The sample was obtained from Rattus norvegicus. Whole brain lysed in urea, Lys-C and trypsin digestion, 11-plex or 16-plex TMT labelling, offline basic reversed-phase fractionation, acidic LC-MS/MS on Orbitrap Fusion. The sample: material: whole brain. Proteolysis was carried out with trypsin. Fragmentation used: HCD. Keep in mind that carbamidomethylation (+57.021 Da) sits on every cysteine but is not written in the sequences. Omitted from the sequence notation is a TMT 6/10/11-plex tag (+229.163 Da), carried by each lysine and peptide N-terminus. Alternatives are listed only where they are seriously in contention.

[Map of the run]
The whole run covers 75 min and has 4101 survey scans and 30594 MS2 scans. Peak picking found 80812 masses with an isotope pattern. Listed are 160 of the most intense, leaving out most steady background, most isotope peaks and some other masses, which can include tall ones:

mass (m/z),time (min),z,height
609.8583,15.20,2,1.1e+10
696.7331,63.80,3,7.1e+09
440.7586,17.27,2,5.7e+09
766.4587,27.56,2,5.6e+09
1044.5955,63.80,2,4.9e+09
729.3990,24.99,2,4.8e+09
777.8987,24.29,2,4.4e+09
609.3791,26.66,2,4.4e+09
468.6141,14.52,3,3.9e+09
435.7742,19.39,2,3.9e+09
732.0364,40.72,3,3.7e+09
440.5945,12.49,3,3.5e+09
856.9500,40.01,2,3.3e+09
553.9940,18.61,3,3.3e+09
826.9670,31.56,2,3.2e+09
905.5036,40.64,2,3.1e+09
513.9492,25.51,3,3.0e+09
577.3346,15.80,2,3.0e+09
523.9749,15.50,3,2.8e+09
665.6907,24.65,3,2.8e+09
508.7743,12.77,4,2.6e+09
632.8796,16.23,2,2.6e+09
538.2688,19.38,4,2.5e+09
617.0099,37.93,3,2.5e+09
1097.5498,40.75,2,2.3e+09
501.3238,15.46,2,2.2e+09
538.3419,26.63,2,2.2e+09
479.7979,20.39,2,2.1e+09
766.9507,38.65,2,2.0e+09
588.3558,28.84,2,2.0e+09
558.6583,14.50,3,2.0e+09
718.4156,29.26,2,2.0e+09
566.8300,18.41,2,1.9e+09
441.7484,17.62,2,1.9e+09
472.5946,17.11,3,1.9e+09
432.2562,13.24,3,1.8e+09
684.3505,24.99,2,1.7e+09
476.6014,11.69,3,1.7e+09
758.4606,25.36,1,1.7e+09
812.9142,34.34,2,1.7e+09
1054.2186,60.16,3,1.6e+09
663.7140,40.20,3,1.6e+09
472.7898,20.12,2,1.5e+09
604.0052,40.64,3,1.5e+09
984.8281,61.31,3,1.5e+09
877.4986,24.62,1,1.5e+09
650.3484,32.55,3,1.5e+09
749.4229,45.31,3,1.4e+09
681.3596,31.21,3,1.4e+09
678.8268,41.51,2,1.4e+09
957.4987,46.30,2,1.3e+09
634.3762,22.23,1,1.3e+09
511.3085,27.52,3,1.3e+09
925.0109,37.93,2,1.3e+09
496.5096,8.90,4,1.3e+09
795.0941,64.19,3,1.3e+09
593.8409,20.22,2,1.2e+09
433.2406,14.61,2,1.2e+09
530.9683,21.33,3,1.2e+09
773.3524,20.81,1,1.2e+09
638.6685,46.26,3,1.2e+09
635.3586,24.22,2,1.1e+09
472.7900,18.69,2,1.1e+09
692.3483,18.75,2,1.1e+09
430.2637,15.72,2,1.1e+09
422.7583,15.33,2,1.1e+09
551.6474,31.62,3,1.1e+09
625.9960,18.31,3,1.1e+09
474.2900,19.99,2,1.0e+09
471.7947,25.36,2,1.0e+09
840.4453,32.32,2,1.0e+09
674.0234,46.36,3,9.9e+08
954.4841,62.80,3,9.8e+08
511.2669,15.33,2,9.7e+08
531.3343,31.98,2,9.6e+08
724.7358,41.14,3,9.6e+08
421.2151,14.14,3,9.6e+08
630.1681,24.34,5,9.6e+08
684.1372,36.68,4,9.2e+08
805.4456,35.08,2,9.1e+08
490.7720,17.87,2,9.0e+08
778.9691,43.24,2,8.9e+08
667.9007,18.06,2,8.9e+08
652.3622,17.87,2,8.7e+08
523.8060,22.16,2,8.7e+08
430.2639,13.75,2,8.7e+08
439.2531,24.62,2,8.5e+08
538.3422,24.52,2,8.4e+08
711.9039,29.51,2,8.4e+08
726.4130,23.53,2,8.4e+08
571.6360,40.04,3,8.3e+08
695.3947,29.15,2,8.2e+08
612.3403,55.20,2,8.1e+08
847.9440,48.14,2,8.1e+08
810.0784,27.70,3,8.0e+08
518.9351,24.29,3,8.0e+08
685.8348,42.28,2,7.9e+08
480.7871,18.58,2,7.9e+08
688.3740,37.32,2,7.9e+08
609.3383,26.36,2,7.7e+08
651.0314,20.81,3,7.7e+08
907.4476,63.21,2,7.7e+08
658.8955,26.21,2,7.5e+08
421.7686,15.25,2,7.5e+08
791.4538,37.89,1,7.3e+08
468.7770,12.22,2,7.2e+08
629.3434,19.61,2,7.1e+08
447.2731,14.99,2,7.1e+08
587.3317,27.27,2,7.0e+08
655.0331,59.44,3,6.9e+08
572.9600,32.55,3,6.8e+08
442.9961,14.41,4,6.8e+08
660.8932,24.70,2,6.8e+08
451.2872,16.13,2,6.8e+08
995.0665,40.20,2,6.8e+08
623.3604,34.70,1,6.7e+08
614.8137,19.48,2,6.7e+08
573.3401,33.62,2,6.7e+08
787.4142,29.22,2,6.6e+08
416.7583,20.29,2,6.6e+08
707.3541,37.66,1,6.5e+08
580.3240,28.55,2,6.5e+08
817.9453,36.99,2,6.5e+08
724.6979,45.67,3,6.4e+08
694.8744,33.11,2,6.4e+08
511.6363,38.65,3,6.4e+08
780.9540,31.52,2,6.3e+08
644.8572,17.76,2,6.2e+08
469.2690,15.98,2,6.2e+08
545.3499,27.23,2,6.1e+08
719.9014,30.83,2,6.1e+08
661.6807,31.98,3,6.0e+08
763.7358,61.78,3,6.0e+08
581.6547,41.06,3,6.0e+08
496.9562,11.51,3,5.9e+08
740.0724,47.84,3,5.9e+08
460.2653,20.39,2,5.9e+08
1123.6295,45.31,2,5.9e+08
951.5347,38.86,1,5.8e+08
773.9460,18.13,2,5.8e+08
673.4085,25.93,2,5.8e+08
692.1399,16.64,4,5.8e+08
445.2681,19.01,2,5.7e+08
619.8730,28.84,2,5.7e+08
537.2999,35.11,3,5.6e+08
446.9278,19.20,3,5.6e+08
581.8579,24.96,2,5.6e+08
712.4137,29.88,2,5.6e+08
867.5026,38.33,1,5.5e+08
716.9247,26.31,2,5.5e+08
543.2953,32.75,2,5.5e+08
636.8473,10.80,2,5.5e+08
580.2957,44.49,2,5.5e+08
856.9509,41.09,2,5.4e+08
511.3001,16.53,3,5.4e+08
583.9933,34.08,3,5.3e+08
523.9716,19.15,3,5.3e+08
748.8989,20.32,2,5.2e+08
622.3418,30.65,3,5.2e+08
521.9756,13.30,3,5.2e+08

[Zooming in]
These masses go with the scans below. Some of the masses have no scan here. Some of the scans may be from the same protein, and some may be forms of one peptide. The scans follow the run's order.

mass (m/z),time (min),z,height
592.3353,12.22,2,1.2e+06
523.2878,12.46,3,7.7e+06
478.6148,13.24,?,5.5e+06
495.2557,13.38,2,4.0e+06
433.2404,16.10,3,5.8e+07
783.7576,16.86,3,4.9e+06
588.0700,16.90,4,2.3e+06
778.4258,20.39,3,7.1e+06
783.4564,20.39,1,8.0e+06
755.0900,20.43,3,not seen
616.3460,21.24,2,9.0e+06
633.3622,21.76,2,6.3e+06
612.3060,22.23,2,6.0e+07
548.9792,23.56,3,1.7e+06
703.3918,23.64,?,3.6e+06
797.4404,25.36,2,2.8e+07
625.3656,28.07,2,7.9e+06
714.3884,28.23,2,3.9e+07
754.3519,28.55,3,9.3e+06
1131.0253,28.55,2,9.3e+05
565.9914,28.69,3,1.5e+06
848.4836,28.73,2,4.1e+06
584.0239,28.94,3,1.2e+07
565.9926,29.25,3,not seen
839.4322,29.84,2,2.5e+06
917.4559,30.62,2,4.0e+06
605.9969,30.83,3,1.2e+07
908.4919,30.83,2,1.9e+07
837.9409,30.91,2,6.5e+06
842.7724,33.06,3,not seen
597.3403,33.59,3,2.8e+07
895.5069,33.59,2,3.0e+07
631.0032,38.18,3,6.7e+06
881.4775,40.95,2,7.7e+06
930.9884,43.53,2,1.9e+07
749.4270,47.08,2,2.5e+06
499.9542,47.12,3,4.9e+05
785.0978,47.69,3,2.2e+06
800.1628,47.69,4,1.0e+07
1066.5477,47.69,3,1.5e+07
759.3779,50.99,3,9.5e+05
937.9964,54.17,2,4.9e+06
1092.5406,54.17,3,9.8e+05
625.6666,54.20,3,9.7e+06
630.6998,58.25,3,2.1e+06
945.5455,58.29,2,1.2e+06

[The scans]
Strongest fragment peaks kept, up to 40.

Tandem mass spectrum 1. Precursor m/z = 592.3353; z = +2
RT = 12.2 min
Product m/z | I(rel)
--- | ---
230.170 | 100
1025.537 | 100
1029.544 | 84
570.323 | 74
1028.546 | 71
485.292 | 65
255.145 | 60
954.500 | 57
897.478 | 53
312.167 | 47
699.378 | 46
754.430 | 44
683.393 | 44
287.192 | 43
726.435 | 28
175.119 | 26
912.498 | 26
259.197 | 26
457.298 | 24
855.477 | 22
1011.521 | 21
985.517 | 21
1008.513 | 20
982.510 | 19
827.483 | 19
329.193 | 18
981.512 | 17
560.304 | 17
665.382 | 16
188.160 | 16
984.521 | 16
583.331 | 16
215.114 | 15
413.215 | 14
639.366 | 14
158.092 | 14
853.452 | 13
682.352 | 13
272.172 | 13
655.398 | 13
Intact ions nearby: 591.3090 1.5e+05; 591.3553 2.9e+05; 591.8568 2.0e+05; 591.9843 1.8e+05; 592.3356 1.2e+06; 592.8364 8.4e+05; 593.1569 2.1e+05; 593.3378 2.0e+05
Fragment annotation:
158.09,y1-NH3
175.12,y1
230.17,tag ion
255.15,y2-NH3
259.20,a1
272.17,y2
287.19,b1
312.17,y3-NH3
329.19,y3
413.22,y4-NH3
457.30,a3
485.29,b3
583.33,precursor-H2O(2+)
655.40,a5
665.38,b5-H2O
682.35,y7-NH3
683.39,b5
699.38,y7
726.44,a6
754.43,b6
827.48,a7
855.48,b7
897.48,y9
912.50,b8
Match: GPTPTATGPR
Reliability: secure, 99%
Protein: MAP7 domain-containing protein 1 (Map7d1, A0A8I5ZM56)

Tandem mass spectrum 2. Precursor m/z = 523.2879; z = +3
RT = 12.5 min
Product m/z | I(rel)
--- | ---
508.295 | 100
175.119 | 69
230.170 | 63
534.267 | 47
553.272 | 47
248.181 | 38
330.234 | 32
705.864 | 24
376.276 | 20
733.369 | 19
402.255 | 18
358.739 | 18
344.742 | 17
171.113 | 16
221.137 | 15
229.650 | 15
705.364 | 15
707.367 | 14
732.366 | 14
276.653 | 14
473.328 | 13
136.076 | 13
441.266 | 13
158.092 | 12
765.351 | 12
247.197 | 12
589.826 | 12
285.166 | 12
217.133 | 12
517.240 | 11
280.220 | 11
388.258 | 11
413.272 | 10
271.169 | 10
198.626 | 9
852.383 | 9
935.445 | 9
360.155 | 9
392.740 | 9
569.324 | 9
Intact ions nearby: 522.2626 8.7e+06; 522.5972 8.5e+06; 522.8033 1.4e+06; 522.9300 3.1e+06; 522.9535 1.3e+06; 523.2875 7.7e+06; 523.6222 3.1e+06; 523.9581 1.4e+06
Fragment annotation:
136.08,Imm-Y
158.09,y1-NH3
175.12,y1
230.17,tag ion
285.17,y2-H2O
358.74,b2(2+)
402.26,b3(2+)
508.30,b5(2+)
553.27,y4
589.83,b6(2+)
765.35,y6
852.38,y7
Match: KESPDYSQR
Reliability: secure, 99%
Protein: Cysteine sulfinic acid decarboxylase (Csad, Q64611)

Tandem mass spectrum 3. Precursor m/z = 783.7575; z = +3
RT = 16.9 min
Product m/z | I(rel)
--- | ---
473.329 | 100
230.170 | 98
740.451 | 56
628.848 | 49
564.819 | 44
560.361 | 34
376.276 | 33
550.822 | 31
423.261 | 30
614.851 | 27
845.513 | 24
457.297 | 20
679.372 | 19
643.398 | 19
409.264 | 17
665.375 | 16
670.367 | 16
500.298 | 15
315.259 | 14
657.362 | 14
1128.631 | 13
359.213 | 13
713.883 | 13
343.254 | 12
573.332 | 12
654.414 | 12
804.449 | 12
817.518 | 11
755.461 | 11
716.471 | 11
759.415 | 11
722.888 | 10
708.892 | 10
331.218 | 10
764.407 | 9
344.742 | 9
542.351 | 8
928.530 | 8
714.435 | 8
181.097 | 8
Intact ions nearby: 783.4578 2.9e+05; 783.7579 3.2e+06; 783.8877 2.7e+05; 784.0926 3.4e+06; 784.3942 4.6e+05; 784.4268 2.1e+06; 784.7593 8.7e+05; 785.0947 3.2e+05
Fragment annotation:
230.17,tag ion
331.22,a1
359.21,b1
376.28,y1
423.26,b3(2+)
473.33,y2
500.30,b5(2+)
542.35,y3-H2O
560.36,y3
564.82,b6(2+)
628.85,b7(2+)
643.40,y4-CH4SO
670.37,b8-H2O(2+)
679.37,b8(2+)
713.88,b9-H2O(2+)
716.47,b2
722.89,b9(2+)
740.45,y5-CH4SO
764.41,b10-H2O(2+)
804.45,y5
817.52,a3
845.51,b3
928.53,y7-CH4SO
1128.63,b6
Match: EKEPGEQTSTPM(ox)SPK
Reliability: secure, 99%
Protein: Huntingtin (Htt, P51111)

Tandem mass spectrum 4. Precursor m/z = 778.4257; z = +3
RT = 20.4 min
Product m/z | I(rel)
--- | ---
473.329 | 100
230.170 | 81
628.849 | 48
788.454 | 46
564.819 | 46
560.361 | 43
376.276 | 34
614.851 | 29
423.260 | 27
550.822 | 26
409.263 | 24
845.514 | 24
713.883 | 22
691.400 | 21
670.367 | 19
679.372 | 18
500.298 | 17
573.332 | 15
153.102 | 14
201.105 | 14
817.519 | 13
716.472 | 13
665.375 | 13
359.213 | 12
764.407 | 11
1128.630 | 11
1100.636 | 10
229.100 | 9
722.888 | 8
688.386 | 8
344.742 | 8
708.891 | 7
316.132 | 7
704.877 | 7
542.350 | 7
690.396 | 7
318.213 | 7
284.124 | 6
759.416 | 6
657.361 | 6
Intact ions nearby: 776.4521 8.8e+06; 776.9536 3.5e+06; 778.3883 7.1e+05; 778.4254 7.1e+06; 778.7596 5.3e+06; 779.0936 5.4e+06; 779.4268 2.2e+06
Against scan 3, the neutral mass is about 16.00 Da lighter. Shared peaks include scan 3's b6, b6(2+), b7(2+), b8(2+), b9(2+), y1, y2 and y3. Moved by the same mass: that scan's y5 to 788.45.
Fragment annotation:
201.11,int(PM-CO)
229.10,int(PM)
230.17,tag ion
284.12,int(EPG)
316.13,int(PMS)
359.21,b1
376.28,y1
423.26,b3(2+)
473.33,y2
500.30,b5(2+)
542.35,y3-H2O
560.36,y3
564.82,b6(2+)
628.85,b7(2+)
670.37,b8-H2O(2+)
679.37,b8(2+)
691.40,y4
713.88,b9-H2O(2+)
716.47,b2
722.89,b9(2+)
764.41,b10-H2O(2+)
788.45,y5
817.52,a3
845.51,b3
1100.64,a6
1128.63,b6
Match: EKEPGEQTSTPMSPK
Reliability: secure, 99%
Protein: Huntingtin (Htt, P51111)

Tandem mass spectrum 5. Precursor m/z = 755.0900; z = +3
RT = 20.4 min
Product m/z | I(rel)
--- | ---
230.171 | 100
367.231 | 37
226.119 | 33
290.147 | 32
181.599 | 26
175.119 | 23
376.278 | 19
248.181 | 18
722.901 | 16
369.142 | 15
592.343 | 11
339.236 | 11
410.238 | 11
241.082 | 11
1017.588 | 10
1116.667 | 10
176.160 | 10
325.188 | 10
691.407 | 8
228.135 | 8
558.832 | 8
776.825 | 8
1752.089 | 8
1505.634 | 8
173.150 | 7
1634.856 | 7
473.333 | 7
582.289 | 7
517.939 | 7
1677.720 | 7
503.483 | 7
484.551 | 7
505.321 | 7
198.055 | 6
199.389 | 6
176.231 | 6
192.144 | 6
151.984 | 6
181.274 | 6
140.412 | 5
Fragment annotation:
175.12,y1
230.17,tag ion
290.15,y2
325.19,int(PQV)
339.24,a1
367.23,b1
410.24,b5(2+)
558.83,y8(2+)
582.29,int(PQVQE)
592.34,b3
691.41,b4
722.90,y11(2+)
1017.59,y7
1116.67,y8
Match: HPQVQEAQVVGVKDDR
Reliability: secure, 99%
Protein: Medium-chain acyl-CoA ligase ACSF2, mitochondrial (Acsf2, Q499N5)

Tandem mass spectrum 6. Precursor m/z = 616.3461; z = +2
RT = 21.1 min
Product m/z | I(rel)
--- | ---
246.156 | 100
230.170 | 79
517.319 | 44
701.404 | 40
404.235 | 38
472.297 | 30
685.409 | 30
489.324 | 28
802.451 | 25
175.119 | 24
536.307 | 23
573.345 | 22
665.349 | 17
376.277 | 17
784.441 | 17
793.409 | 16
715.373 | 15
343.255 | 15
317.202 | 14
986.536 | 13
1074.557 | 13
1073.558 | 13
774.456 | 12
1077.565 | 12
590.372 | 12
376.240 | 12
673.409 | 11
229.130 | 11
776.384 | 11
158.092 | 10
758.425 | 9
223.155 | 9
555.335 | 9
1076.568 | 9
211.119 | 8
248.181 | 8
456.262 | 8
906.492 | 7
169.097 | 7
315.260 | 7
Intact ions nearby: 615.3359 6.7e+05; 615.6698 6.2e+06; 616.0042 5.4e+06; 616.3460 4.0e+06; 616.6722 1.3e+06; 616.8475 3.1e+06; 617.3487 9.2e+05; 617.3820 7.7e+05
Fragment annotation:
158.09,y1-NH3
169.10,int(PA)
175.12,y1
229.13,y2-NH3
230.17,tag ion
246.16,y2
317.20,b1
376.24,a2
404.24,b2
489.32,a3
517.32,b3
685.41,b5
715.37,y7
986.54,b8
Match: SSLPAVSDAR
Reliability: secure, 99%
Protein: Wiskott-Aldrich syndrome protein family member (Wasf2, Q5FWU0)
Likely interfering peptide: LETQTHIQECK (3+), giving y1 376.28, b2 472.30, y2 536.31, b3 573.35, y3 665.35, b4 701.40, y4 793.41, b5 802.45, y5 906.49

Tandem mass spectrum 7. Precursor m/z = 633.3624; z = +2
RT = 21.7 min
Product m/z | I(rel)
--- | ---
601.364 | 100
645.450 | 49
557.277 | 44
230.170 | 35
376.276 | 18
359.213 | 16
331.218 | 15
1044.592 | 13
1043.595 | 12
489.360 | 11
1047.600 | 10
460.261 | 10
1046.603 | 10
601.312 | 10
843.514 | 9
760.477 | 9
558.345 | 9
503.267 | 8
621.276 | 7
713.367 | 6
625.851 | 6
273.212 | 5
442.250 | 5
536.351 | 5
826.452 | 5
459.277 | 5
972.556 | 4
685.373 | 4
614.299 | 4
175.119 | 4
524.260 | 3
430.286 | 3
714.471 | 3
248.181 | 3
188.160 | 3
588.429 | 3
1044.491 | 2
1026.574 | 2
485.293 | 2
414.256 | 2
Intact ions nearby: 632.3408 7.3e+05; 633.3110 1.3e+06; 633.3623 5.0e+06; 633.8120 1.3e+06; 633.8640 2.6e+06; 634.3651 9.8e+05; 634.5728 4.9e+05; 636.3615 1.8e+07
Fragment annotation:
230.17,tag ion
376.28,y1
442.25,b2-CH4SO
489.36,y2
557.28,b3-CH4SO
588.43,y3
601.36,precursor-CH4SO(2+)
614.30,b4-CH4SO
621.28,b3
645.45,y4
713.37,b5-CH4SO
760.48,y5
826.45,b6-CH4SO
Match: M(ox)EDGVLK
Reliability: secure, 99%
Protein: Pleckstrin-2 (Plek2, D4ACD5)

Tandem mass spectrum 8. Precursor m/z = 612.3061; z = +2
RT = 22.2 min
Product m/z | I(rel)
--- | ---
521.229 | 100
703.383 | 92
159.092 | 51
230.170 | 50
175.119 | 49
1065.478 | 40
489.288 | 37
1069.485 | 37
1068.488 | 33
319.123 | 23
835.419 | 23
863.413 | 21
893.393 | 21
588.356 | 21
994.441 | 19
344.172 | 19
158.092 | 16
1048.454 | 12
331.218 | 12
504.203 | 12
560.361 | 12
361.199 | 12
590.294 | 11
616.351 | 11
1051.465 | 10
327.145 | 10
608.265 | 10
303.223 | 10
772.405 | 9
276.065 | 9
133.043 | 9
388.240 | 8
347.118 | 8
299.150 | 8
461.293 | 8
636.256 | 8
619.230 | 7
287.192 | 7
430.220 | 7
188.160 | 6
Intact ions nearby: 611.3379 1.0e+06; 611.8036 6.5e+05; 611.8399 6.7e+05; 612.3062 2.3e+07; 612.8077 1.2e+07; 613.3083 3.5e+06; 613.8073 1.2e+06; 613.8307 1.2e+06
Fragment annotation:
133.04,Imm-C(cam)
158.09,y1-NH3
175.12,y1
230.17,tag ion
287.19,b1
430.22,y3-H2O
588.36,a4
608.27,y4
616.35,b4
Match: GLTDCCLR
Reliability: probable, 90%
Protein: Mitochondrial ornithine transporter 1 (Slc25a15, A0A0G2K309)

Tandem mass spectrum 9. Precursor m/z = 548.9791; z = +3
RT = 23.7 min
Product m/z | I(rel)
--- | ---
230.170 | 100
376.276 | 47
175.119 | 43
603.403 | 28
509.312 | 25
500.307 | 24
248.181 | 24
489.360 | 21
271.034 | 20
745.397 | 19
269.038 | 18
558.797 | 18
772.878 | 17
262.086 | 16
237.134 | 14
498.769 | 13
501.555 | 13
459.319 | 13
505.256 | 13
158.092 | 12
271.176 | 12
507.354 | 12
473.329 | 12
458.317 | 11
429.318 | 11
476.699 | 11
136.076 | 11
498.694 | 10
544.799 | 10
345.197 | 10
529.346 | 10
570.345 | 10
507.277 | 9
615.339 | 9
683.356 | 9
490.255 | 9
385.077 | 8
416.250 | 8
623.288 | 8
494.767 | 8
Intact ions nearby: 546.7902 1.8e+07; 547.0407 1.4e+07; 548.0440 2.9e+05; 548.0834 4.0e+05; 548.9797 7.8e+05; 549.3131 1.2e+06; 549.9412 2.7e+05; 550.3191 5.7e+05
Fragment annotation:
158.09,y1-NH3
175.12,y1
230.17,tag ion
271.18,y2-NH3
494.77,b7(2+)
529.35,y5
558.80,b8(2+)
615.34,b9(2+)
Match: TREETAAQLAGLR
Reliability: probable, 90%
Protein: Polycystin-2 (Pkd2, A6K5R6)

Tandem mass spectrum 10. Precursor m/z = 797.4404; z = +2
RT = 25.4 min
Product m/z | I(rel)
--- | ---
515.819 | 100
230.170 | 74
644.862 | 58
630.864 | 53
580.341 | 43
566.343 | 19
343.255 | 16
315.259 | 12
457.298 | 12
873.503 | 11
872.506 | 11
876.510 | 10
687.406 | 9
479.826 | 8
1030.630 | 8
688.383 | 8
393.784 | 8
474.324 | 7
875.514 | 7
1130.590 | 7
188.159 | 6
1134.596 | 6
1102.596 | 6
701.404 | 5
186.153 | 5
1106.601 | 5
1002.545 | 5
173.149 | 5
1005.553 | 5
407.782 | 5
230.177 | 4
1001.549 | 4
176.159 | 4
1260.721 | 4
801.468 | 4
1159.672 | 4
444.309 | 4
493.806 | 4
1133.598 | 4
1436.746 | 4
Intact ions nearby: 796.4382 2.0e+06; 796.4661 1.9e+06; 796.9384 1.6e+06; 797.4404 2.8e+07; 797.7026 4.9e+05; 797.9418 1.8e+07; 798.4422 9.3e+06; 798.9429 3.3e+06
Fragment annotation:
230.17,tag ion
315.26,a1
343.26,b1
457.30,b2
515.82,b5(2+)
580.34,b6(2+)
644.86,b7(2+)
688.38,int(NKTD)
701.40,b8(2+)
1030.63,b5
1159.67,b6
Match: LNKTDEEISS
Reliability: secure, 98%
Protein: Syntaxin-binding protein 1 (Stxbp1, P61765)

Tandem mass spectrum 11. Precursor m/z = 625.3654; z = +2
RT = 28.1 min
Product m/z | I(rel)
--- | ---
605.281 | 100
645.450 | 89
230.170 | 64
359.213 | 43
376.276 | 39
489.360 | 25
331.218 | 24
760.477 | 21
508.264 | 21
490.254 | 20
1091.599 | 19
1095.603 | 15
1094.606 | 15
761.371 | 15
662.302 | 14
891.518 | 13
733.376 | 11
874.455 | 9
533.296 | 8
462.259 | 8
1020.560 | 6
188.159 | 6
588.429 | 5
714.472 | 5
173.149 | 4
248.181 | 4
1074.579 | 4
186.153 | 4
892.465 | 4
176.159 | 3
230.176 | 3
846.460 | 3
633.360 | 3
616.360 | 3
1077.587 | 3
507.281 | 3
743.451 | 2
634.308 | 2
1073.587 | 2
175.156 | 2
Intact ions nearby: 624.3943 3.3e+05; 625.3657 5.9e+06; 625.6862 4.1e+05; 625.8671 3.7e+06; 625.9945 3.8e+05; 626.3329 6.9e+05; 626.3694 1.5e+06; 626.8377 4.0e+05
Fragment annotation:
230.17,tag ion
331.22,a1
359.21,b1
376.28,y1
462.26,a2
489.36,y2
490.25,b2
588.43,y3
605.28,b3
616.36,precursor-H2O(2+)
634.31,a4
645.45,y4
662.30,b4
733.38,a5
743.45,y5-NH3
760.48,y5
761.37,b5
846.46,a6
874.46,b6
891.52,y6
Match: EMDGVLK
Reliability: uncertain, 60%
Alternative assignments: MEDGVLK - outside chance, 15%; none of these - outside chance, 25%

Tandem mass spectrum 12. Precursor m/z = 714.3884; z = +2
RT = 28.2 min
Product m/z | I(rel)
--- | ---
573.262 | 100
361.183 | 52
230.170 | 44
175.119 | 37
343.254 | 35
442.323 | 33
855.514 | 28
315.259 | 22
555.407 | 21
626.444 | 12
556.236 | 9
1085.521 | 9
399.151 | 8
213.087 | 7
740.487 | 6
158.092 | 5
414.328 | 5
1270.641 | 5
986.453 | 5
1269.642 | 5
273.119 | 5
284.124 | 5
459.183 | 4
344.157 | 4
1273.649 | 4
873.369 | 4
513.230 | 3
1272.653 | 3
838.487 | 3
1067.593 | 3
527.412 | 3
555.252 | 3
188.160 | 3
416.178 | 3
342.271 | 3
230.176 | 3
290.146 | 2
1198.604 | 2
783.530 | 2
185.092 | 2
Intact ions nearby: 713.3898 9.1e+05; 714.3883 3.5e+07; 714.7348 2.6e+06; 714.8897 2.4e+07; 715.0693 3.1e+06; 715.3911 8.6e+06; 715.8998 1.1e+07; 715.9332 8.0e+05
Fragment annotation:
158.09,y1-NH3
175.12,y1
185.09,int(DP-CO)
213.09,int(DP)
230.17,tag ion
273.12,y2-NH3
284.12,int(PDA)
290.15,y2
315.26,a1
343.25,b1
344.16,y3-NH3
361.18,y3
399.15,int(DPDA)
414.33,a2
442.32,b2
459.18,y4-NH3
527.41,a3
555.25,y5-H2O
555.41,b3
556.24,y5-NH3
573.26,y5
626.44,b4
740.49,b5
838.49,b6-NH3
855.51,b6
873.37,y8
986.45,y9
1067.59,b8
1085.52,y10
Match: IVLANDPDADR
Reliability: secure, 99%
Protein: Phosphoglucomutase 2 (Pgm2, F7FLB2)

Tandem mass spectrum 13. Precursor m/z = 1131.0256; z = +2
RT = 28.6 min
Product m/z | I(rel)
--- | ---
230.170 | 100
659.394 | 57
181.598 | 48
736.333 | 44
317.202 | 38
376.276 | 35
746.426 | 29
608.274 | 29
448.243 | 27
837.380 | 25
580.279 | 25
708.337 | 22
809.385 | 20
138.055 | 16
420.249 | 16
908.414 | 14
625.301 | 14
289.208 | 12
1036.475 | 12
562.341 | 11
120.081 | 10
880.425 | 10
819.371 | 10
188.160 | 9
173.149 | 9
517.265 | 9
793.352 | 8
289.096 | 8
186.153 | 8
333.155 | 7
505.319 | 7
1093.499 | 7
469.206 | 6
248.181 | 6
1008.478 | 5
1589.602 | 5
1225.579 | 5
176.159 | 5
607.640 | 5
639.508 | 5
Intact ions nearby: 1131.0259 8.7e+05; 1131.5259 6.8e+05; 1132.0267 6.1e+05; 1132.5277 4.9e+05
Fragment annotation:
120.08,Imm-F
230.17,tag ion
289.10,int(CQ)
289.21,a1
317.20,b1
333.16,int(QGF)
376.28,y1
420.25,a2
448.24,b2
505.32,y2
562.34,y3
580.28,a3
608.27,b3
659.39,y4
708.34,a4
736.33,b4
746.43,y5
809.39,a5
819.37,b5-H2O
837.38,b5
880.43,a6
908.41,b6
1008.48,a7
1036.48,b7
1093.50,b8
1225.58,y9
Match: SMCQTAQGFCDSPGEK
Reliability: secure, 99%
Protein: Vacuolar protein sorting-associated protein 51 homolog (Vps51, A6HZC7)

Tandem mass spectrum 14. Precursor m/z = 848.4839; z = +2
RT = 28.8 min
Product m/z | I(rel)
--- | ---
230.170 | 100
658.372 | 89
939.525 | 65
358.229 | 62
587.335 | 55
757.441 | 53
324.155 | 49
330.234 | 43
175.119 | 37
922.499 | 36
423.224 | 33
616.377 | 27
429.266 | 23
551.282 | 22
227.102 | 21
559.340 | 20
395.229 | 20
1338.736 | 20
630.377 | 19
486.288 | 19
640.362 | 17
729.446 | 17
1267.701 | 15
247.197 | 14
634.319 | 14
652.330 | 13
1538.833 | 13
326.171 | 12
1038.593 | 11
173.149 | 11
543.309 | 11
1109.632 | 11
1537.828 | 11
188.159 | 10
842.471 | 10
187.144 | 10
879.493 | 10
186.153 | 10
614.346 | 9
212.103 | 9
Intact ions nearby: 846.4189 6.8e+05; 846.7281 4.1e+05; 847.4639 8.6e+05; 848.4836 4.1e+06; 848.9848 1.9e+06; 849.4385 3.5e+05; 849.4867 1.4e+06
Fragment annotation:
175.12,y1
227.10,int(PE)
230.17,tag ion
324.16,int(PPE)
326.17,int(PEV)
330.23,a1
358.23,b1
423.22,int(VPPE)
429.27,b2
486.29,b3
551.28,int(PPEVQ)
559.34,a4
587.34,b4
616.38,y5
630.38,a5
640.36,b5-H2O
652.33,int(PPEVQT)
658.37,b5
729.45,a6
757.44,b6
842.47,y7
922.50,y8-NH3
939.53,y8
1038.59,y9
1109.63,y10
1267.70,y12
1338.74,y13
Match: QAGTAVPPEVQTLR
Reliability: secure, 99%
Protein: Coiled-coil domain-containing protein 22 (Ccdc22, P86182)

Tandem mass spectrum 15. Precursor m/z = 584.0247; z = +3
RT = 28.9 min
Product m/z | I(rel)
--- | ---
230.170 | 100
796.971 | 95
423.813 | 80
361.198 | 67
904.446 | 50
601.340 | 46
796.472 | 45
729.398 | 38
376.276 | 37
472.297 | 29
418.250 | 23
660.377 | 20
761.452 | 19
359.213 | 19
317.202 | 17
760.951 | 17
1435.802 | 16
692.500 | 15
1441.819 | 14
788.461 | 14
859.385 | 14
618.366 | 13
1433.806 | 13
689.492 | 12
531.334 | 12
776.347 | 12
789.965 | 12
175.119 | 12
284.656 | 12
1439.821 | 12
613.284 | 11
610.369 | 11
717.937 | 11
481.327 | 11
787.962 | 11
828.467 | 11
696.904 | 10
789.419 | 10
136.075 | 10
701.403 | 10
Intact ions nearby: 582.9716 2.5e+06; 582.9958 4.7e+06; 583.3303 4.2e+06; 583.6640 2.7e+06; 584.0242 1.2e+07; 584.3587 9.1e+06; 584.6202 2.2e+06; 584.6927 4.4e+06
Fragment annotation:
230.17,tag ion
317.20,b1
376.28,y1
418.25,b2
423.81,y3(2+)
481.33,y4(2+)
531.33,b3
610.37,y6(2+)
660.38,b4
789.42,b5
904.45,b6
Match: STIEEDLKK
Reliability: secure, 99%
Protein: Signal-induced proliferation-associated 1-like protein 1 (Sipa1l1, O35412)

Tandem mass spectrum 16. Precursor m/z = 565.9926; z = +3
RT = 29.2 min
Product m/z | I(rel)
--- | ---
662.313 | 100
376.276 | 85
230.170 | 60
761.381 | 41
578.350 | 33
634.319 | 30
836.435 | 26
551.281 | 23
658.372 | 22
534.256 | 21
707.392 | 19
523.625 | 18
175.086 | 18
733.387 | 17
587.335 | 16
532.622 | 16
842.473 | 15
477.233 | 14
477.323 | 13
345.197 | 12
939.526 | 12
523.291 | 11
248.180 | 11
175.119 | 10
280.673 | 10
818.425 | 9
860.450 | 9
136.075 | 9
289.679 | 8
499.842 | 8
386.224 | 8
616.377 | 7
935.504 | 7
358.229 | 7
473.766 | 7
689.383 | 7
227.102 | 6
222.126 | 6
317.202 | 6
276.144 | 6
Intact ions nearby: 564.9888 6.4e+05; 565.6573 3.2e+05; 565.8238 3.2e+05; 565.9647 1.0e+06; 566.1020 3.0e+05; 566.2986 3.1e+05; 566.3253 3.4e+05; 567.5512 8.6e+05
The same neutral mass as scan 14, at another charge and at about the same time. Recurring here: scan 14's b1, b4, b5, y1, y5, y7 and y8.
Fragment annotation:
175.12,y1
230.17,tag ion
358.23,b1
587.34,b4
616.38,y5
658.37,b5
842.47,y7
939.53,y8
Match: QAGTAVPPEVQTLR
Reliability: probable, 90%
Protein: Coiled-coil domain-containing protein 22 (Ccdc22, P86182)

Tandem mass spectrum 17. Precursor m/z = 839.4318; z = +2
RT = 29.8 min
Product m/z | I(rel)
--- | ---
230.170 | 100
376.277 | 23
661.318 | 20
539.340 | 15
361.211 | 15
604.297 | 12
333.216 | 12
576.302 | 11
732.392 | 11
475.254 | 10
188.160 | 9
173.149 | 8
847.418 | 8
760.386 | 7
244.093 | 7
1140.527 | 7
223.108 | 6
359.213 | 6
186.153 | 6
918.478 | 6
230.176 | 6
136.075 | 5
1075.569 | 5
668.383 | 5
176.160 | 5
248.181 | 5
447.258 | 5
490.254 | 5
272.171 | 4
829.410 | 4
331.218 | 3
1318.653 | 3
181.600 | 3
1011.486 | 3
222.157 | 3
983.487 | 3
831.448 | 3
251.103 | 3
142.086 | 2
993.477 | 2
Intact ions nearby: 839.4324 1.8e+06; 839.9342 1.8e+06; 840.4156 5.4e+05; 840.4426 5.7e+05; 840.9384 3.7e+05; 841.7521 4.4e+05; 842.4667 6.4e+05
Fragment annotation:
136.08,Imm-Y
223.11,int(SY-CO)
230.17,tag ion
244.09,int(NE)
251.10,int(SY)
333.22,a1
361.21,b1
376.28,y1
447.26,a2
475.25,b2
539.34,y2
576.30,a3
604.30,b3
661.32,b4
668.38,y3
732.39,a5
760.39,b5
829.41,b6-H2O
831.45,y4
847.42,b6
918.48,y5
Match: MNEGVSYEYK
Reliability: secure, 99%
Protein: Signal-induced proliferation-associated 1-like protein 1 (Sipa1l1, O35412)

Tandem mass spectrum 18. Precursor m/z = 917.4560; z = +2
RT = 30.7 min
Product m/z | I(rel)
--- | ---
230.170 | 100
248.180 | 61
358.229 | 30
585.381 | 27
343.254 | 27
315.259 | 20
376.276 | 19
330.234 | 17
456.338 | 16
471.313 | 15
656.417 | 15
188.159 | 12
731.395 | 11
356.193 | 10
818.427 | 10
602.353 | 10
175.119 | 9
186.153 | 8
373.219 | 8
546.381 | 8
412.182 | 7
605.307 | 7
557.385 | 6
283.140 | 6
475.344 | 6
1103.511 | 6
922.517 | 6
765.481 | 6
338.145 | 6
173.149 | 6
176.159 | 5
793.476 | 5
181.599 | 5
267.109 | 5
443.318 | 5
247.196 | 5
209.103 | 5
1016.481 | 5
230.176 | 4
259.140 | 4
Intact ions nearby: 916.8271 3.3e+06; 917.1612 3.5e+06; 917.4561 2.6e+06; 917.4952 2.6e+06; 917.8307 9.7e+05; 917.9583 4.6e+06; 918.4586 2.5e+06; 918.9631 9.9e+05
Fragment annotation:
175.12,y1
230.17,tag ion
259.14,y2-NH3
283.14,int(PAN)
330.23,a1
356.19,y3-NH3
358.23,b1
373.22,y3
412.18,int(PANE)
443.32,a2
471.31,b2
602.35,b3
605.31,y5
731.40,b4
818.43,b5
1016.48,y9
1103.51,y10
Match: QLMESPANEMTPTR
Reliability: secure, 99%
Protein: Cytosol aminopeptidase (Lap3, Q68FS4)

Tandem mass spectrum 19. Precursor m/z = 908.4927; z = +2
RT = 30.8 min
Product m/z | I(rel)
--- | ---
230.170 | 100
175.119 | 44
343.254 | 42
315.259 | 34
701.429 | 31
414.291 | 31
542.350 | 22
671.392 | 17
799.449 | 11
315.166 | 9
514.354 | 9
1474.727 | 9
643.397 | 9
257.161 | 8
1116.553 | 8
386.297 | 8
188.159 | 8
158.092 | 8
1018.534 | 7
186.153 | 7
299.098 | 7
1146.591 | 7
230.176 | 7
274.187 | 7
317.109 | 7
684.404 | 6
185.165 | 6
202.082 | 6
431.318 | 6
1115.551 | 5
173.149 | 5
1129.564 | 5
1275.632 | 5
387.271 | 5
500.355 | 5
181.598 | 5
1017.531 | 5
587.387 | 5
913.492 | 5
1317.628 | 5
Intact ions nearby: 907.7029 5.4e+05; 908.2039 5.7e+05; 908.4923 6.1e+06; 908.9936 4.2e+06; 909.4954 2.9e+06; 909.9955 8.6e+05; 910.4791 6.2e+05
Fragment annotation:
158.09,y1-NH3
175.12,y1
202.08,int(NS)
230.17,tag ion
257.16,y2-NH3
274.19,y2
299.10,int(SDN-H2O)
315.17,int(NSL)
315.26,a1
317.11,int(SDN)
343.25,b1
386.30,a2
387.27,y3
414.29,b2
500.36,y4
514.35,a3
542.35,b3
587.39,y5
643.40,a4
671.39,b4
684.40,y6-NH3
701.43,y6
799.45,b5
913.49,b7
1017.53,y10
1115.55,b9
Match: LAQEQGGSDNSLLVR
Reliability: secure, 99%
Protein: Vacuolar protein sorting-associated protein 51 homolog (Vps51, A6HZC7)

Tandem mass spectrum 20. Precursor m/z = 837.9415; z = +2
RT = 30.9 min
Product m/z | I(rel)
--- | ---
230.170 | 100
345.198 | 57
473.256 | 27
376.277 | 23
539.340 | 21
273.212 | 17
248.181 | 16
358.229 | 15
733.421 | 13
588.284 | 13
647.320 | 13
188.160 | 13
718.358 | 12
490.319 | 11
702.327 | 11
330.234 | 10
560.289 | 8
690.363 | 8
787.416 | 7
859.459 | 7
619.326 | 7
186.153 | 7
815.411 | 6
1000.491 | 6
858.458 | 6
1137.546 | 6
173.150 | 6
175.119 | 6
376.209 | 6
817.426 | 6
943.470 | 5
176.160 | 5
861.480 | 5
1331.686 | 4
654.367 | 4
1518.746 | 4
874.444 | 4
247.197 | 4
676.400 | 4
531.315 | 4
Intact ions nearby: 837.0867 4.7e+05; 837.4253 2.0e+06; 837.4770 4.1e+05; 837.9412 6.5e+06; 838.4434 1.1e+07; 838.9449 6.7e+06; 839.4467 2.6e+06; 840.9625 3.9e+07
Fragment annotation:
230.17,tag ion
330.23,a1
358.23,b1
376.28,y1
473.26,b2
539.34,y2
560.29,b3
619.33,a4
647.32,b4
654.37,y3
690.36,a5
718.36,b5
817.43,b6
858.46,y5
874.44,b7
Match: QDSSAVGFDYK
Reliability: secure, 99%
Protein: Src substrate cortactin (Cttn, D3ZGE6)

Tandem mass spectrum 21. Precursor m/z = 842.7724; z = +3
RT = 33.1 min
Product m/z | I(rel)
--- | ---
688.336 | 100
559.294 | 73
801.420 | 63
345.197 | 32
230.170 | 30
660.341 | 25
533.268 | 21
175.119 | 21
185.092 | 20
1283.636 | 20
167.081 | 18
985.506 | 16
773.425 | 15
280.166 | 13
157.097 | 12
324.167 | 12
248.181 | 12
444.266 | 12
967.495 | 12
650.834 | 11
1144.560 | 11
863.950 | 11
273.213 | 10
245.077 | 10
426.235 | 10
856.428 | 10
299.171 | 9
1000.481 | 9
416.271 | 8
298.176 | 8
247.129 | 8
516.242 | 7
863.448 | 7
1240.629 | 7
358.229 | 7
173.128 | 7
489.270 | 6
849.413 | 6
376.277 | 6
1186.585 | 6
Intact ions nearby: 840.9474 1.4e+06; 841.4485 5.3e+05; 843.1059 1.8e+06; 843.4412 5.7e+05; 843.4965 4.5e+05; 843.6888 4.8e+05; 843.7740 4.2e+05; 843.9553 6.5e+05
Fragment annotation:
157.10,int(VG)
167.08,int(PS-H2O)
175.12,y1
185.09,int(PS)
230.17,tag ion
245.08,int(DE)
280.17,int(LPS-H2O)
298.18,int(LPS)
345.20,b1
416.27,a2
426.24,int(PSLQ)
444.27,b2
516.24,y5-NH3
533.27,y5
559.29,b3
650.83,y13(2+)
660.34,a4
688.34,b4
773.43,a5
801.42,b5
856.43,y8-NH3
863.45,y17(2+)
863.95,y17(2+) iso1
967.50,b7-H2O
985.51,b7
1000.48,y10-NH3
1186.59,y12-NH3
1283.64,y13-NH3
Match: DVDELPSLQPSVGSPSRPSSSR
Reliability: probable, 90%
Protein: Striatin (Strn, P70483)

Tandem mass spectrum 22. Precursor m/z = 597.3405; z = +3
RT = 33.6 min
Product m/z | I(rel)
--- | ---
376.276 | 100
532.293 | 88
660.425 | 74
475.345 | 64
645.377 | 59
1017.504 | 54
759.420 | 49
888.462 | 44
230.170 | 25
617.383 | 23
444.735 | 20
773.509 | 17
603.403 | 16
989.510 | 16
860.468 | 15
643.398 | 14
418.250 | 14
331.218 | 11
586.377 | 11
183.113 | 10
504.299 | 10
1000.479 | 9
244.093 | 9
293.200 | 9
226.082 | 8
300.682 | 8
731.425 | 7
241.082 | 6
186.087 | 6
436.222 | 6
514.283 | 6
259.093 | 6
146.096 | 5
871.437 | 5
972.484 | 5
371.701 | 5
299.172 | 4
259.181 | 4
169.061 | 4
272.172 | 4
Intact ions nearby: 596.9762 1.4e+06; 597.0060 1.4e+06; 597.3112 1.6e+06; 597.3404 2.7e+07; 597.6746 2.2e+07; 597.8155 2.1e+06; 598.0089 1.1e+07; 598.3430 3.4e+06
Fragment annotation:
186.09,int(GQ)
226.08,int(NE-H2O)
230.17,tag ion
241.08,int(EE-H2O)
244.09,int(NE)
259.09,int(EE)
299.17,int(LGQ)
331.22,b1
376.28,y1
418.25,b2
475.35,y2
504.30,a3
514.28,b3-H2O
532.29,b3
586.38,y3-NH3
603.40,y3
617.38,a4
643.40,y4-NH3
645.38,b4
660.43,y4
731.43,a5
759.42,b5
773.51,y5
860.47,a6
871.44,b6-NH3
888.46,b6
989.51,a7
1000.48,b7-NH3
1017.50,b7
Match: TSNLNEELGQVK
Reliability: secure, 99%
Protein: Phospholipid-transporting ATPase (Atp8a1, A6JDA0)

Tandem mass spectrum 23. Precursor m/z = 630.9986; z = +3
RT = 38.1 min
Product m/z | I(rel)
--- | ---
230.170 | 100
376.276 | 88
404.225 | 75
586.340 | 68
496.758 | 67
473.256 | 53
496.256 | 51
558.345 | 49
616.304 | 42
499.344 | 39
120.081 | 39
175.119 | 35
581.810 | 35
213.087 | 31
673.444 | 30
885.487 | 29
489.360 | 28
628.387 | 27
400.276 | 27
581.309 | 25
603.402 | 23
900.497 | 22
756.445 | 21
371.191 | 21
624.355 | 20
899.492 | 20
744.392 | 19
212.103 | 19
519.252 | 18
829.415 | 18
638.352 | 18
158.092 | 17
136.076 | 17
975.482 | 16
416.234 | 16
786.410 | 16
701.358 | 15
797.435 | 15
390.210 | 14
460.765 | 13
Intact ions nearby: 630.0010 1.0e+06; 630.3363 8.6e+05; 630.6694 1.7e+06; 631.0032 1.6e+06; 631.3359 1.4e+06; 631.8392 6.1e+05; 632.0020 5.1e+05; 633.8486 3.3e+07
Fragment annotation:
158.09,y1-NH3
175.12,y1
230.17,tag ion
390.21,y3
400.28,b2
499.34,b3
628.39,b4
701.36,y6-CH4SO
756.45,b5
829.42,y7-CH4SO
885.49,b6
Match: GIVEQEIQEM(ox)VSQR
Reliability: secure, 99%
Protein: Huntingtin (Htt, P51111)
Likely interfering peptide: FDREVDIGIPDATGR (3+), giving y4 404.23, y5 519.25, y6 616.30, y8 786.41, y9 899.49

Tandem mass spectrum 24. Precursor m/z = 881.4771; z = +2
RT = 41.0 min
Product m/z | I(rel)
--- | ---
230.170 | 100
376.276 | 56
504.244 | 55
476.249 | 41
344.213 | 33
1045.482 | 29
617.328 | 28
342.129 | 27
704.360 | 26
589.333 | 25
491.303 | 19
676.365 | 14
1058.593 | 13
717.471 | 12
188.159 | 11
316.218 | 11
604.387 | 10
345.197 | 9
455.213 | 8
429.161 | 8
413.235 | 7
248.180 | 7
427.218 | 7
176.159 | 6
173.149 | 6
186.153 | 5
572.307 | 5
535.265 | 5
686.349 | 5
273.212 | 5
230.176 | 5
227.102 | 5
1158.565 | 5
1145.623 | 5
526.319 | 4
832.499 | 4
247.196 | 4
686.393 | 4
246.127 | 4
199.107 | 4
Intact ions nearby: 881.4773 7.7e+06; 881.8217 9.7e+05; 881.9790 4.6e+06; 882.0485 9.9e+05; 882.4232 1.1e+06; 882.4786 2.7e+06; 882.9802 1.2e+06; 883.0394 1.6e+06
Fragment annotation:
199.11,int(PE-CO)
227.10,int(PE)
230.17,tag ion
316.22,a1
342.13,int(PED)
344.21,b1
376.28,y1
427.22,int(LSPE)
429.16,int(SPED)
455.21,int(PEDI)
476.25,a2
491.30,y2
504.24,b2
589.33,a3
604.39,y3
617.33,b3
676.37,a4
686.35,b4-H2O
704.36,b4
717.47,y4
832.50,y5
1045.48,b7
1058.59,y7
1145.62,y8
1158.57,b8
Match: NCLSPEDIIDK
Reliability: secure, 99%
Protein: Trafficking protein particle complex subunit 9 (Trappc9, D3ZJK6)

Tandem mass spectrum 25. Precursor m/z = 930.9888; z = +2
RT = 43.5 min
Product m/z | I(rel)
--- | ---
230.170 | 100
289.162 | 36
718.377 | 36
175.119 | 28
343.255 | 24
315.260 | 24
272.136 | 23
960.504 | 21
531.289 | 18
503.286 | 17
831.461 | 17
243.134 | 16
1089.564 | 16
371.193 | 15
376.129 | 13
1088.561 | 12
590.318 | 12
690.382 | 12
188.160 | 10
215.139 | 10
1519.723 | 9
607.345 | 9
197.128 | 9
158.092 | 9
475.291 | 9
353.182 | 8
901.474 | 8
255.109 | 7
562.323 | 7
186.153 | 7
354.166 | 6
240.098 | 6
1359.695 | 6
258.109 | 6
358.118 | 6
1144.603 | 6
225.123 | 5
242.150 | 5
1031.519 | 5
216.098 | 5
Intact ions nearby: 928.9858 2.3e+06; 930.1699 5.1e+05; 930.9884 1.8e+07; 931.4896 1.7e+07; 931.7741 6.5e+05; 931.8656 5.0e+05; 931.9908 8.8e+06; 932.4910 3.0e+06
Fragment annotation:
158.09,y1-NH3
175.12,y1
215.14,int(LE-CO)
216.10,int(SQ)
225.12,int(LE-H2O)
230.17,tag ion
240.10,int(EQ-H2O)
242.15,int(QL)
243.13,int(LE)
258.11,int(EQ)
272.14,y2-NH3
289.16,y2
315.26,a1
343.26,b1
353.18,int(QLE-H2O)
358.12,int(CSQ-H2O)
371.19,int(QLE)
376.13,int(CSQ)
475.29,a2
503.29,b2
531.29,y4
562.32,a3
590.32,b3
690.38,a4
718.38,b4
831.46,b5
901.47,y7
960.50,b6
1088.56,b7
1089.56,b7 iso1
Match: LCSQLEQLELENR
Reliability: secure, 99%
Protein: GRIP1-associated protein 1 (Gripap1, Q9JHZ4)

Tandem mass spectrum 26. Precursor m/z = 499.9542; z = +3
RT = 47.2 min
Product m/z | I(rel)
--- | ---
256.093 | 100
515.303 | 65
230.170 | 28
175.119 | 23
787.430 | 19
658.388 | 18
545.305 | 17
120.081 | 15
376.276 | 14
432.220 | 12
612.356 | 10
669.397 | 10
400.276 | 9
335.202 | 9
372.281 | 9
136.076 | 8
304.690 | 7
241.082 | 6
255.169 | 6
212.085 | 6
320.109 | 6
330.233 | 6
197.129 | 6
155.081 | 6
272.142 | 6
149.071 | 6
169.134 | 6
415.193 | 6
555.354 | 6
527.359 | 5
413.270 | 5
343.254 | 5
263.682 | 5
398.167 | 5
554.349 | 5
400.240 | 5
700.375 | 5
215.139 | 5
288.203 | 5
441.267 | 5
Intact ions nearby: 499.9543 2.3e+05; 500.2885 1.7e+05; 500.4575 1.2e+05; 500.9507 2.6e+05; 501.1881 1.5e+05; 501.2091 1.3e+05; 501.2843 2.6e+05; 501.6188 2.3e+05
Fragment annotation:
175.12,y1
230.17,tag ion
372.28,a2
400.28,b2
415.19,y3-NH3
432.22,y3
515.30,b3
545.31,y4
612.36,b4
658.39,y5
787.43,y6
Match: GLDPVEILQER
Reliability: secure, 99%
Protein: SWI/SNF related, matrix associated, actin dependent regulator of chromatin, subfamily a, member 2 (Smarca2, E9PTG1)

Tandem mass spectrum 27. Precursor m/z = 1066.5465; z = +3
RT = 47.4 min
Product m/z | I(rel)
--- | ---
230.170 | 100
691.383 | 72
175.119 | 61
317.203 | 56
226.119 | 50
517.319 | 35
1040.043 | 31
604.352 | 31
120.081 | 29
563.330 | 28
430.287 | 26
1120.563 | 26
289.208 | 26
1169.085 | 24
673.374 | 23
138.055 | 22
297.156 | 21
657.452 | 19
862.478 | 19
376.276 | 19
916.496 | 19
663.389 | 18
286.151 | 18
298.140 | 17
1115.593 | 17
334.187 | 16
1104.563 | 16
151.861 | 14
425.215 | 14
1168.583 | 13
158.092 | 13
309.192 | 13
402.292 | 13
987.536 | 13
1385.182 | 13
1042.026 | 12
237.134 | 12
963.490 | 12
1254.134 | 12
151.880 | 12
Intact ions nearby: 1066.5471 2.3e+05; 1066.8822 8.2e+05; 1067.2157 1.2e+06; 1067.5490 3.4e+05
Fragment annotation:
120.08,Imm-F
158.09,y1-NH3
175.12,y1
226.12,int(PQ)
230.17,tag ion
286.15,y2-NH3
289.21,a1
297.16,int(PQA)
298.14,int(PAE)
317.20,b1
402.29,a2
425.22,int(PQAQ)
430.29,b2
517.32,b3
563.33,y4
604.35,b4
663.39,a5
673.37,b5-H2O
691.38,b5
862.48,y7
916.50,b7
987.54,b8
1042.03,y18(2+)
1115.59,b9
1120.56,y9
1168.58,b20(2+)
1169.09,b20(2+) iso1
1254.13,y22(2+)
Match: SLSSSPQAQPPRPAELSDEEVAELFQR
Reliability: probable, 90%
Protein: GRIP1-associated protein 1 (Gripap1, Q9JHZ4)

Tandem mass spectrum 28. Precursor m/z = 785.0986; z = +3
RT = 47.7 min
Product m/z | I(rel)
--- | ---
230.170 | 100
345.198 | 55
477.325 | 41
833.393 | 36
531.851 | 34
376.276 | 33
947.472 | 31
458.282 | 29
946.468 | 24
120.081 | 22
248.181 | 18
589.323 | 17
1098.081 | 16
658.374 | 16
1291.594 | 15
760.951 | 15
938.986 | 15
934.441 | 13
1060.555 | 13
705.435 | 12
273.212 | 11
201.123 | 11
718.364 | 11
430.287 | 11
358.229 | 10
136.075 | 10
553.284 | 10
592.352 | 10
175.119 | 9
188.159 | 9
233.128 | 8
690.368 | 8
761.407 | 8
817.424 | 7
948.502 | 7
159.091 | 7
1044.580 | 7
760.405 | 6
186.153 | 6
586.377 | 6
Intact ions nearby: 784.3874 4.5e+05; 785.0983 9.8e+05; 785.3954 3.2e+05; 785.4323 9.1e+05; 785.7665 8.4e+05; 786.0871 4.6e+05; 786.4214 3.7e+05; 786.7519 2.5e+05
Fragment annotation:
230.17,tag ion
345.20,b1
376.28,y1
430.29,a2
458.28,b2
477.33,y2
531.85,y5(2+)
586.38,int(DKL)
589.32,b3
592.35,y3
690.37,a4
705.44,y4
718.36,b4
760.95,y9(2+)
833.39,b5
934.44,b6
938.99,b12(2+)
948.50,y12(2+)
1291.59,b9
Match: DIMEDTIEDKLDTK
Reliability: secure, 99%
Protein: Syntaxin-binding protein 1 (Stxbp1, P61765)

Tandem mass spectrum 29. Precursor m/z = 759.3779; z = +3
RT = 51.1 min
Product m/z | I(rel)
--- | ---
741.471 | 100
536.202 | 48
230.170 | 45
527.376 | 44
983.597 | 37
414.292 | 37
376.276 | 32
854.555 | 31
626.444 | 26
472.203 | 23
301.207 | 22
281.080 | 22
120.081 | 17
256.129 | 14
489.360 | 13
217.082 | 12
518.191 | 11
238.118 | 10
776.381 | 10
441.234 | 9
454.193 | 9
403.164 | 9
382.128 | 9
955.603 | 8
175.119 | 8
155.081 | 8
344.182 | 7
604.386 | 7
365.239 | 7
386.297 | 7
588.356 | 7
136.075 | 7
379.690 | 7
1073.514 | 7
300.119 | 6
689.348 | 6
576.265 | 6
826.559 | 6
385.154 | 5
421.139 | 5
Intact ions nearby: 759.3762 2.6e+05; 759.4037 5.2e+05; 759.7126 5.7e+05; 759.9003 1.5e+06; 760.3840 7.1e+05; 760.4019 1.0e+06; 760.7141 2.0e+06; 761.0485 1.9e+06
Fragment annotation:
120.08,Imm-F
230.17,tag ion
376.28,y1
489.36,y2
576.27,b3
604.39,y3
689.35,b4
776.38,b5
1073.51,b8-H2O
Match: GECISVESFMSSEDIK
Reliability: probable, 90%
Protein: Signal-induced proliferation-associated 1-like protein 1 (Sipa1l1, O35412)

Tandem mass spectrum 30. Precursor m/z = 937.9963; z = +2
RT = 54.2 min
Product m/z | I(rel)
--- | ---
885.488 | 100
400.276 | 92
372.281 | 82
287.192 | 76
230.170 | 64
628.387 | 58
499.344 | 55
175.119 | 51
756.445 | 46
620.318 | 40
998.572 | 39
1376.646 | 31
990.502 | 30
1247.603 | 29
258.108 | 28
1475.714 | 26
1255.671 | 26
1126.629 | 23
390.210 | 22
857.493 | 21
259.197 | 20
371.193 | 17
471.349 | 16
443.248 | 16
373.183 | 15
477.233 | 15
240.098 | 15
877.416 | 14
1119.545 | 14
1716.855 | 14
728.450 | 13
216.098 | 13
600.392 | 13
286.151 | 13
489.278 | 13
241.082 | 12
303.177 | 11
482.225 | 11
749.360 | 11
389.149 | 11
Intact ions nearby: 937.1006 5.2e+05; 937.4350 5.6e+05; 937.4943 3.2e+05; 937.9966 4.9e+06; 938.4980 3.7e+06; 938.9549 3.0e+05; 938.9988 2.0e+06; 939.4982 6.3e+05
Against scan 23, the neutral mass is about 16.00 Da lighter. Shared peaks include that scan's b2, b3, b4, b5, b6, y1 and y3.
Fragment annotation:
175.12,y1
216.10,int(SQ)
230.17,tag ion
240.10,int(EQ-H2O)
258.11,int(EQ)
259.20,a1
286.15,y2-NH3
287.19,b1
303.18,y2
371.19,int(QEI)
372.28,a2
373.18,y3-NH3
389.15,int(QEM)
390.21,y3
400.28,b2
471.35,a3
489.28,y4
499.34,b3
600.39,a4
620.32,y5
628.39,b4
728.45,a5
749.36,y6
756.45,b5
857.49,a6
877.42,y7
885.49,b6
990.50,y8
998.57,b7
1119.55,y9
1126.63,b8
1247.60,y10
1255.67,b9
1376.65,y11
1475.71,y12
Match: GIVEQEIQEMVSQR
Reliability: secure, 99%
Protein: Huntingtin (Htt, P51111)

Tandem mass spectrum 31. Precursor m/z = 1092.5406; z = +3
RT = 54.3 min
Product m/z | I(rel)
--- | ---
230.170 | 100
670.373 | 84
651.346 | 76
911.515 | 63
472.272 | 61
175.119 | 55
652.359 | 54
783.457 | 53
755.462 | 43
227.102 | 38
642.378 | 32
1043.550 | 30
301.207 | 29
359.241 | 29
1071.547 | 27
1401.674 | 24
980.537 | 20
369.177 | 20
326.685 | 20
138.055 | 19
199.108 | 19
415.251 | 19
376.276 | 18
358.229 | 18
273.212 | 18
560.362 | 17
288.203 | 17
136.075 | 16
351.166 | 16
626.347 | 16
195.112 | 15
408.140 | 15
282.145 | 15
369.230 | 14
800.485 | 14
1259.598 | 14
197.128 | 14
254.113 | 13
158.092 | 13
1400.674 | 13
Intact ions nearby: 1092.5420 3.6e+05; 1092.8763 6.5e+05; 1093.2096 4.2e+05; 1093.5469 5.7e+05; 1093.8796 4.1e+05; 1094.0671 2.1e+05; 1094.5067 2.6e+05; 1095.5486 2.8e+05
Fragment annotation:
136.08,Imm-Y
158.09,y1-NH3
175.12,y1
195.11,int(PP)
199.11,int(PT)
227.10,int(PE)
230.17,tag ion
273.21,a1
282.15,int(PPS)
288.20,y2
301.21,b1
358.23,b2
359.24,y3
369.18,int(PPSS)
408.14,int(EYD)
415.25,b3
472.27,b4
642.38,a6
651.35,y5
652.36,b6-H2O
670.37,b6
755.46,a7
783.46,b7
911.52,b8
1043.55,a9
1071.55,b9
1400.67,y12
Match: AGGGPTLQCPPPSSPEIAASLEYDYEAIR
Reliability: probable, 90%
Protein: Leukocyte receptor cluster member 4 (Mboat7, G3V7N6)

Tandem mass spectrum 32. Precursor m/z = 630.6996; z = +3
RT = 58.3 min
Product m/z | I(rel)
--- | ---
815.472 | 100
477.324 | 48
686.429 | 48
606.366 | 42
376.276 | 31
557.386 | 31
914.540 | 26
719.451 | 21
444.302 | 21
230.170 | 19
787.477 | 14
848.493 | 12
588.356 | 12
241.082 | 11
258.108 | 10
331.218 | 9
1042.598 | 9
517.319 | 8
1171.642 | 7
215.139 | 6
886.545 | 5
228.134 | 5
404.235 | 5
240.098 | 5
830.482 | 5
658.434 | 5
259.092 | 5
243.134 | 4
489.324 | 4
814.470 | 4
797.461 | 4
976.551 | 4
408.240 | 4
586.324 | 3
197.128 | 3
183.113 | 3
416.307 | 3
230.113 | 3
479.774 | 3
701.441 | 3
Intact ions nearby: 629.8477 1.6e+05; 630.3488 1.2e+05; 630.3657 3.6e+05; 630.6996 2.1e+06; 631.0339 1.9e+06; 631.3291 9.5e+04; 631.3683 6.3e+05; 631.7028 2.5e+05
Fragment annotation:
215.14,int(LE-CO)
228.13,int(VQ)
230.11,int(QE-CO)
230.17,tag ion
240.10,int(QE-H2O)
241.08,int(EE-H2O)
243.13,int(LE)
258.11,int(QE)
259.09,int(EE)
331.22,b1
376.28,y1
416.31,a2
444.30,b2
477.32,y2
479.77,y6-H2O(2+)
557.39,b3
588.36,y3-H2O
606.37,y3
658.43,a4
686.43,b4
701.44,y4-H2O
719.45,y4
787.48,a5
797.46,b5-H2O
815.47,b5
830.48,y5-H2O
848.49,y5
886.55,a6
914.54,b6
976.55,y6
1042.60,b7
1171.64,b8
Match: TLLEEVQELETK
Reliability: secure, 99%
Protein: a variant or close relative of Phospholipid-transporting ATPase (Atp8a1, A6JDA0)

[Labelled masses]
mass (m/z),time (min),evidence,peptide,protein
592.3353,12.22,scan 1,GPTPTATGPR,Map7d1
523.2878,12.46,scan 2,KESPDYSQR,Csad
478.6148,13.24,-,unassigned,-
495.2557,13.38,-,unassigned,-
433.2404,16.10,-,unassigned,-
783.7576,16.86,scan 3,EKEPGEQTSTPM(ox)SPK,Htt
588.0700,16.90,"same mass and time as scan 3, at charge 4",EKEPGEQTSTPM(ox)SPK,Htt
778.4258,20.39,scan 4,EKEPGEQTSTPMSPK,Htt
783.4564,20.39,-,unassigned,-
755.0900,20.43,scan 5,HPQVQEAQVVGVKDDR,Acsf2
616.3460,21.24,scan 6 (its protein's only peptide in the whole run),SSLPAVSDAR,Wasf2 (rests on one peptide)
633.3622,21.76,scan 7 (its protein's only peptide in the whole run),M(ox)EDGVLK,Plek2 (rests on one peptide)
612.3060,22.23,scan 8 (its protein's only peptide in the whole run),GLTDCCLR,Slc25a15 (rests on one peptide)
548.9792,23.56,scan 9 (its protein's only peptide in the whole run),TREETAAQLAGLR,Pkd2 (rests on one peptide)
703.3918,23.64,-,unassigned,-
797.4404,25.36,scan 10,LNKTDEEISS,Stxbp1
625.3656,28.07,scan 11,EMDGVLK (uncertain),-
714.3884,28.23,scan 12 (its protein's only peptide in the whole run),IVLANDPDADR,Pgm2 (rests on one peptide)
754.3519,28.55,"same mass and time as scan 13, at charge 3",SMCQTAQGFCDSPGEK,Vps51
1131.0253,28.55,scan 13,SMCQTAQGFCDSPGEK,Vps51
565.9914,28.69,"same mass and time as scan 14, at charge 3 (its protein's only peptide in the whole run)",QAGTAVPPEVQTLR,Ccdc22 (rests on one peptide)
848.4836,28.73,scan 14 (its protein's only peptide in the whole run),QAGTAVPPEVQTLR,Ccdc22 (rests on one peptide)
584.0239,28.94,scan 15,STIEEDLKK,Sipa1l1
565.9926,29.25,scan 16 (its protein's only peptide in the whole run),QAGTAVPPEVQTLR,Ccdc22 (rests on one peptide)
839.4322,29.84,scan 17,MNEGVSYEYK,Sipa1l1
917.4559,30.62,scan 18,QLMESPANEMTPTR,Lap3
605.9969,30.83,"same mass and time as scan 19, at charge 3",LAQEQGGSDNSLLVR,Vps51
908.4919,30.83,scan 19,LAQEQGGSDNSLLVR,Vps51
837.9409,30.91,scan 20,QDSSAVGFDYK,Cttn
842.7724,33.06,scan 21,DVDELPSLQPSVGSPSRPSSSR,Strn
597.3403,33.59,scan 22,TSNLNEELGQVK,Atp8a1
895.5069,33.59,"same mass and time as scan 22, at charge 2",TSNLNEELGQVK,Atp8a1
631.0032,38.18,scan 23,GIVEQEIQEM(ox)VSQR,Htt
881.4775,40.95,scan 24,NCLSPEDIIDK,Trappc9
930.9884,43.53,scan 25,LCSQLEQLELENR,Gripap1
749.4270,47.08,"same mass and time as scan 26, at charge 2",GLDPVEILQER,Smarca2
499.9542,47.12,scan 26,GLDPVEILQER,Smarca2
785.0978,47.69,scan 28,DIMEDTIEDKLDTK,Stxbp1
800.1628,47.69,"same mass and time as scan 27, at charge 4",SLSSSPQAQPPRPAELSDEEVAELFQR,Gripap1
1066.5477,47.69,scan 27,SLSSSPQAQPPRPAELSDEEVAELFQR,Gripap1
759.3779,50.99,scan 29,GECISVESFMSSEDIK,Sipa1l1
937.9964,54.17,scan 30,GIVEQEIQEMVSQR,Htt
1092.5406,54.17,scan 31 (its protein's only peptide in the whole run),AGGGPTLQCPPPSSPEIAASLEYDYEAIR,Mboat7 (rests on one peptide)
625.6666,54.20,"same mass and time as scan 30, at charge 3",GIVEQEIQEMVSQR,Htt
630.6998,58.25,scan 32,TLLEEVQELETK,a variant or close relative of Atp8a1
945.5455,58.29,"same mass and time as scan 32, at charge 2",TLLEEVQELETK,a variant or close relative of Atp8a1

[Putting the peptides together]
- Scans 3, 4, 23 and 30: 2 peptides of Huntingtin (Htt, P51111). These scans cover residues 1158-1172 and 2520-2533 of its 3110 residues.
- Scans 10 and 28: 2 peptides of Syntaxin-binding protein 1 (Stxbp1, P61765). These scans cover residues 484-497 and 585-594 of its 594 residues.
- Scans 13 and 19: 2 peptides of Vacuolar protein sorting-associated protein 51 homolog (Vps51, A6HZC7). These scans cover residues 356-370 and 500-515 of its 782 residues.
- Scans 15, 17 and 29: 3 peptides of Signal-induced proliferation-associated 1-like protein 1 (Sipa1l1, O35412). These scans cover residues 960-975, 1089-1098 and 1553-1561 of its 1822 residues.
- Scans 22 and 32: 2 peptides of Phospholipid-transporting ATPase (Atp8a1, A6JDA0) or of its close relatives.
- Scans 25 and 27: 2 peptides of GRIP1-associated protein 1 (Gripap1, Q9JHZ4). These scans cover residues 103-115 and 684-710 of its 837 residues.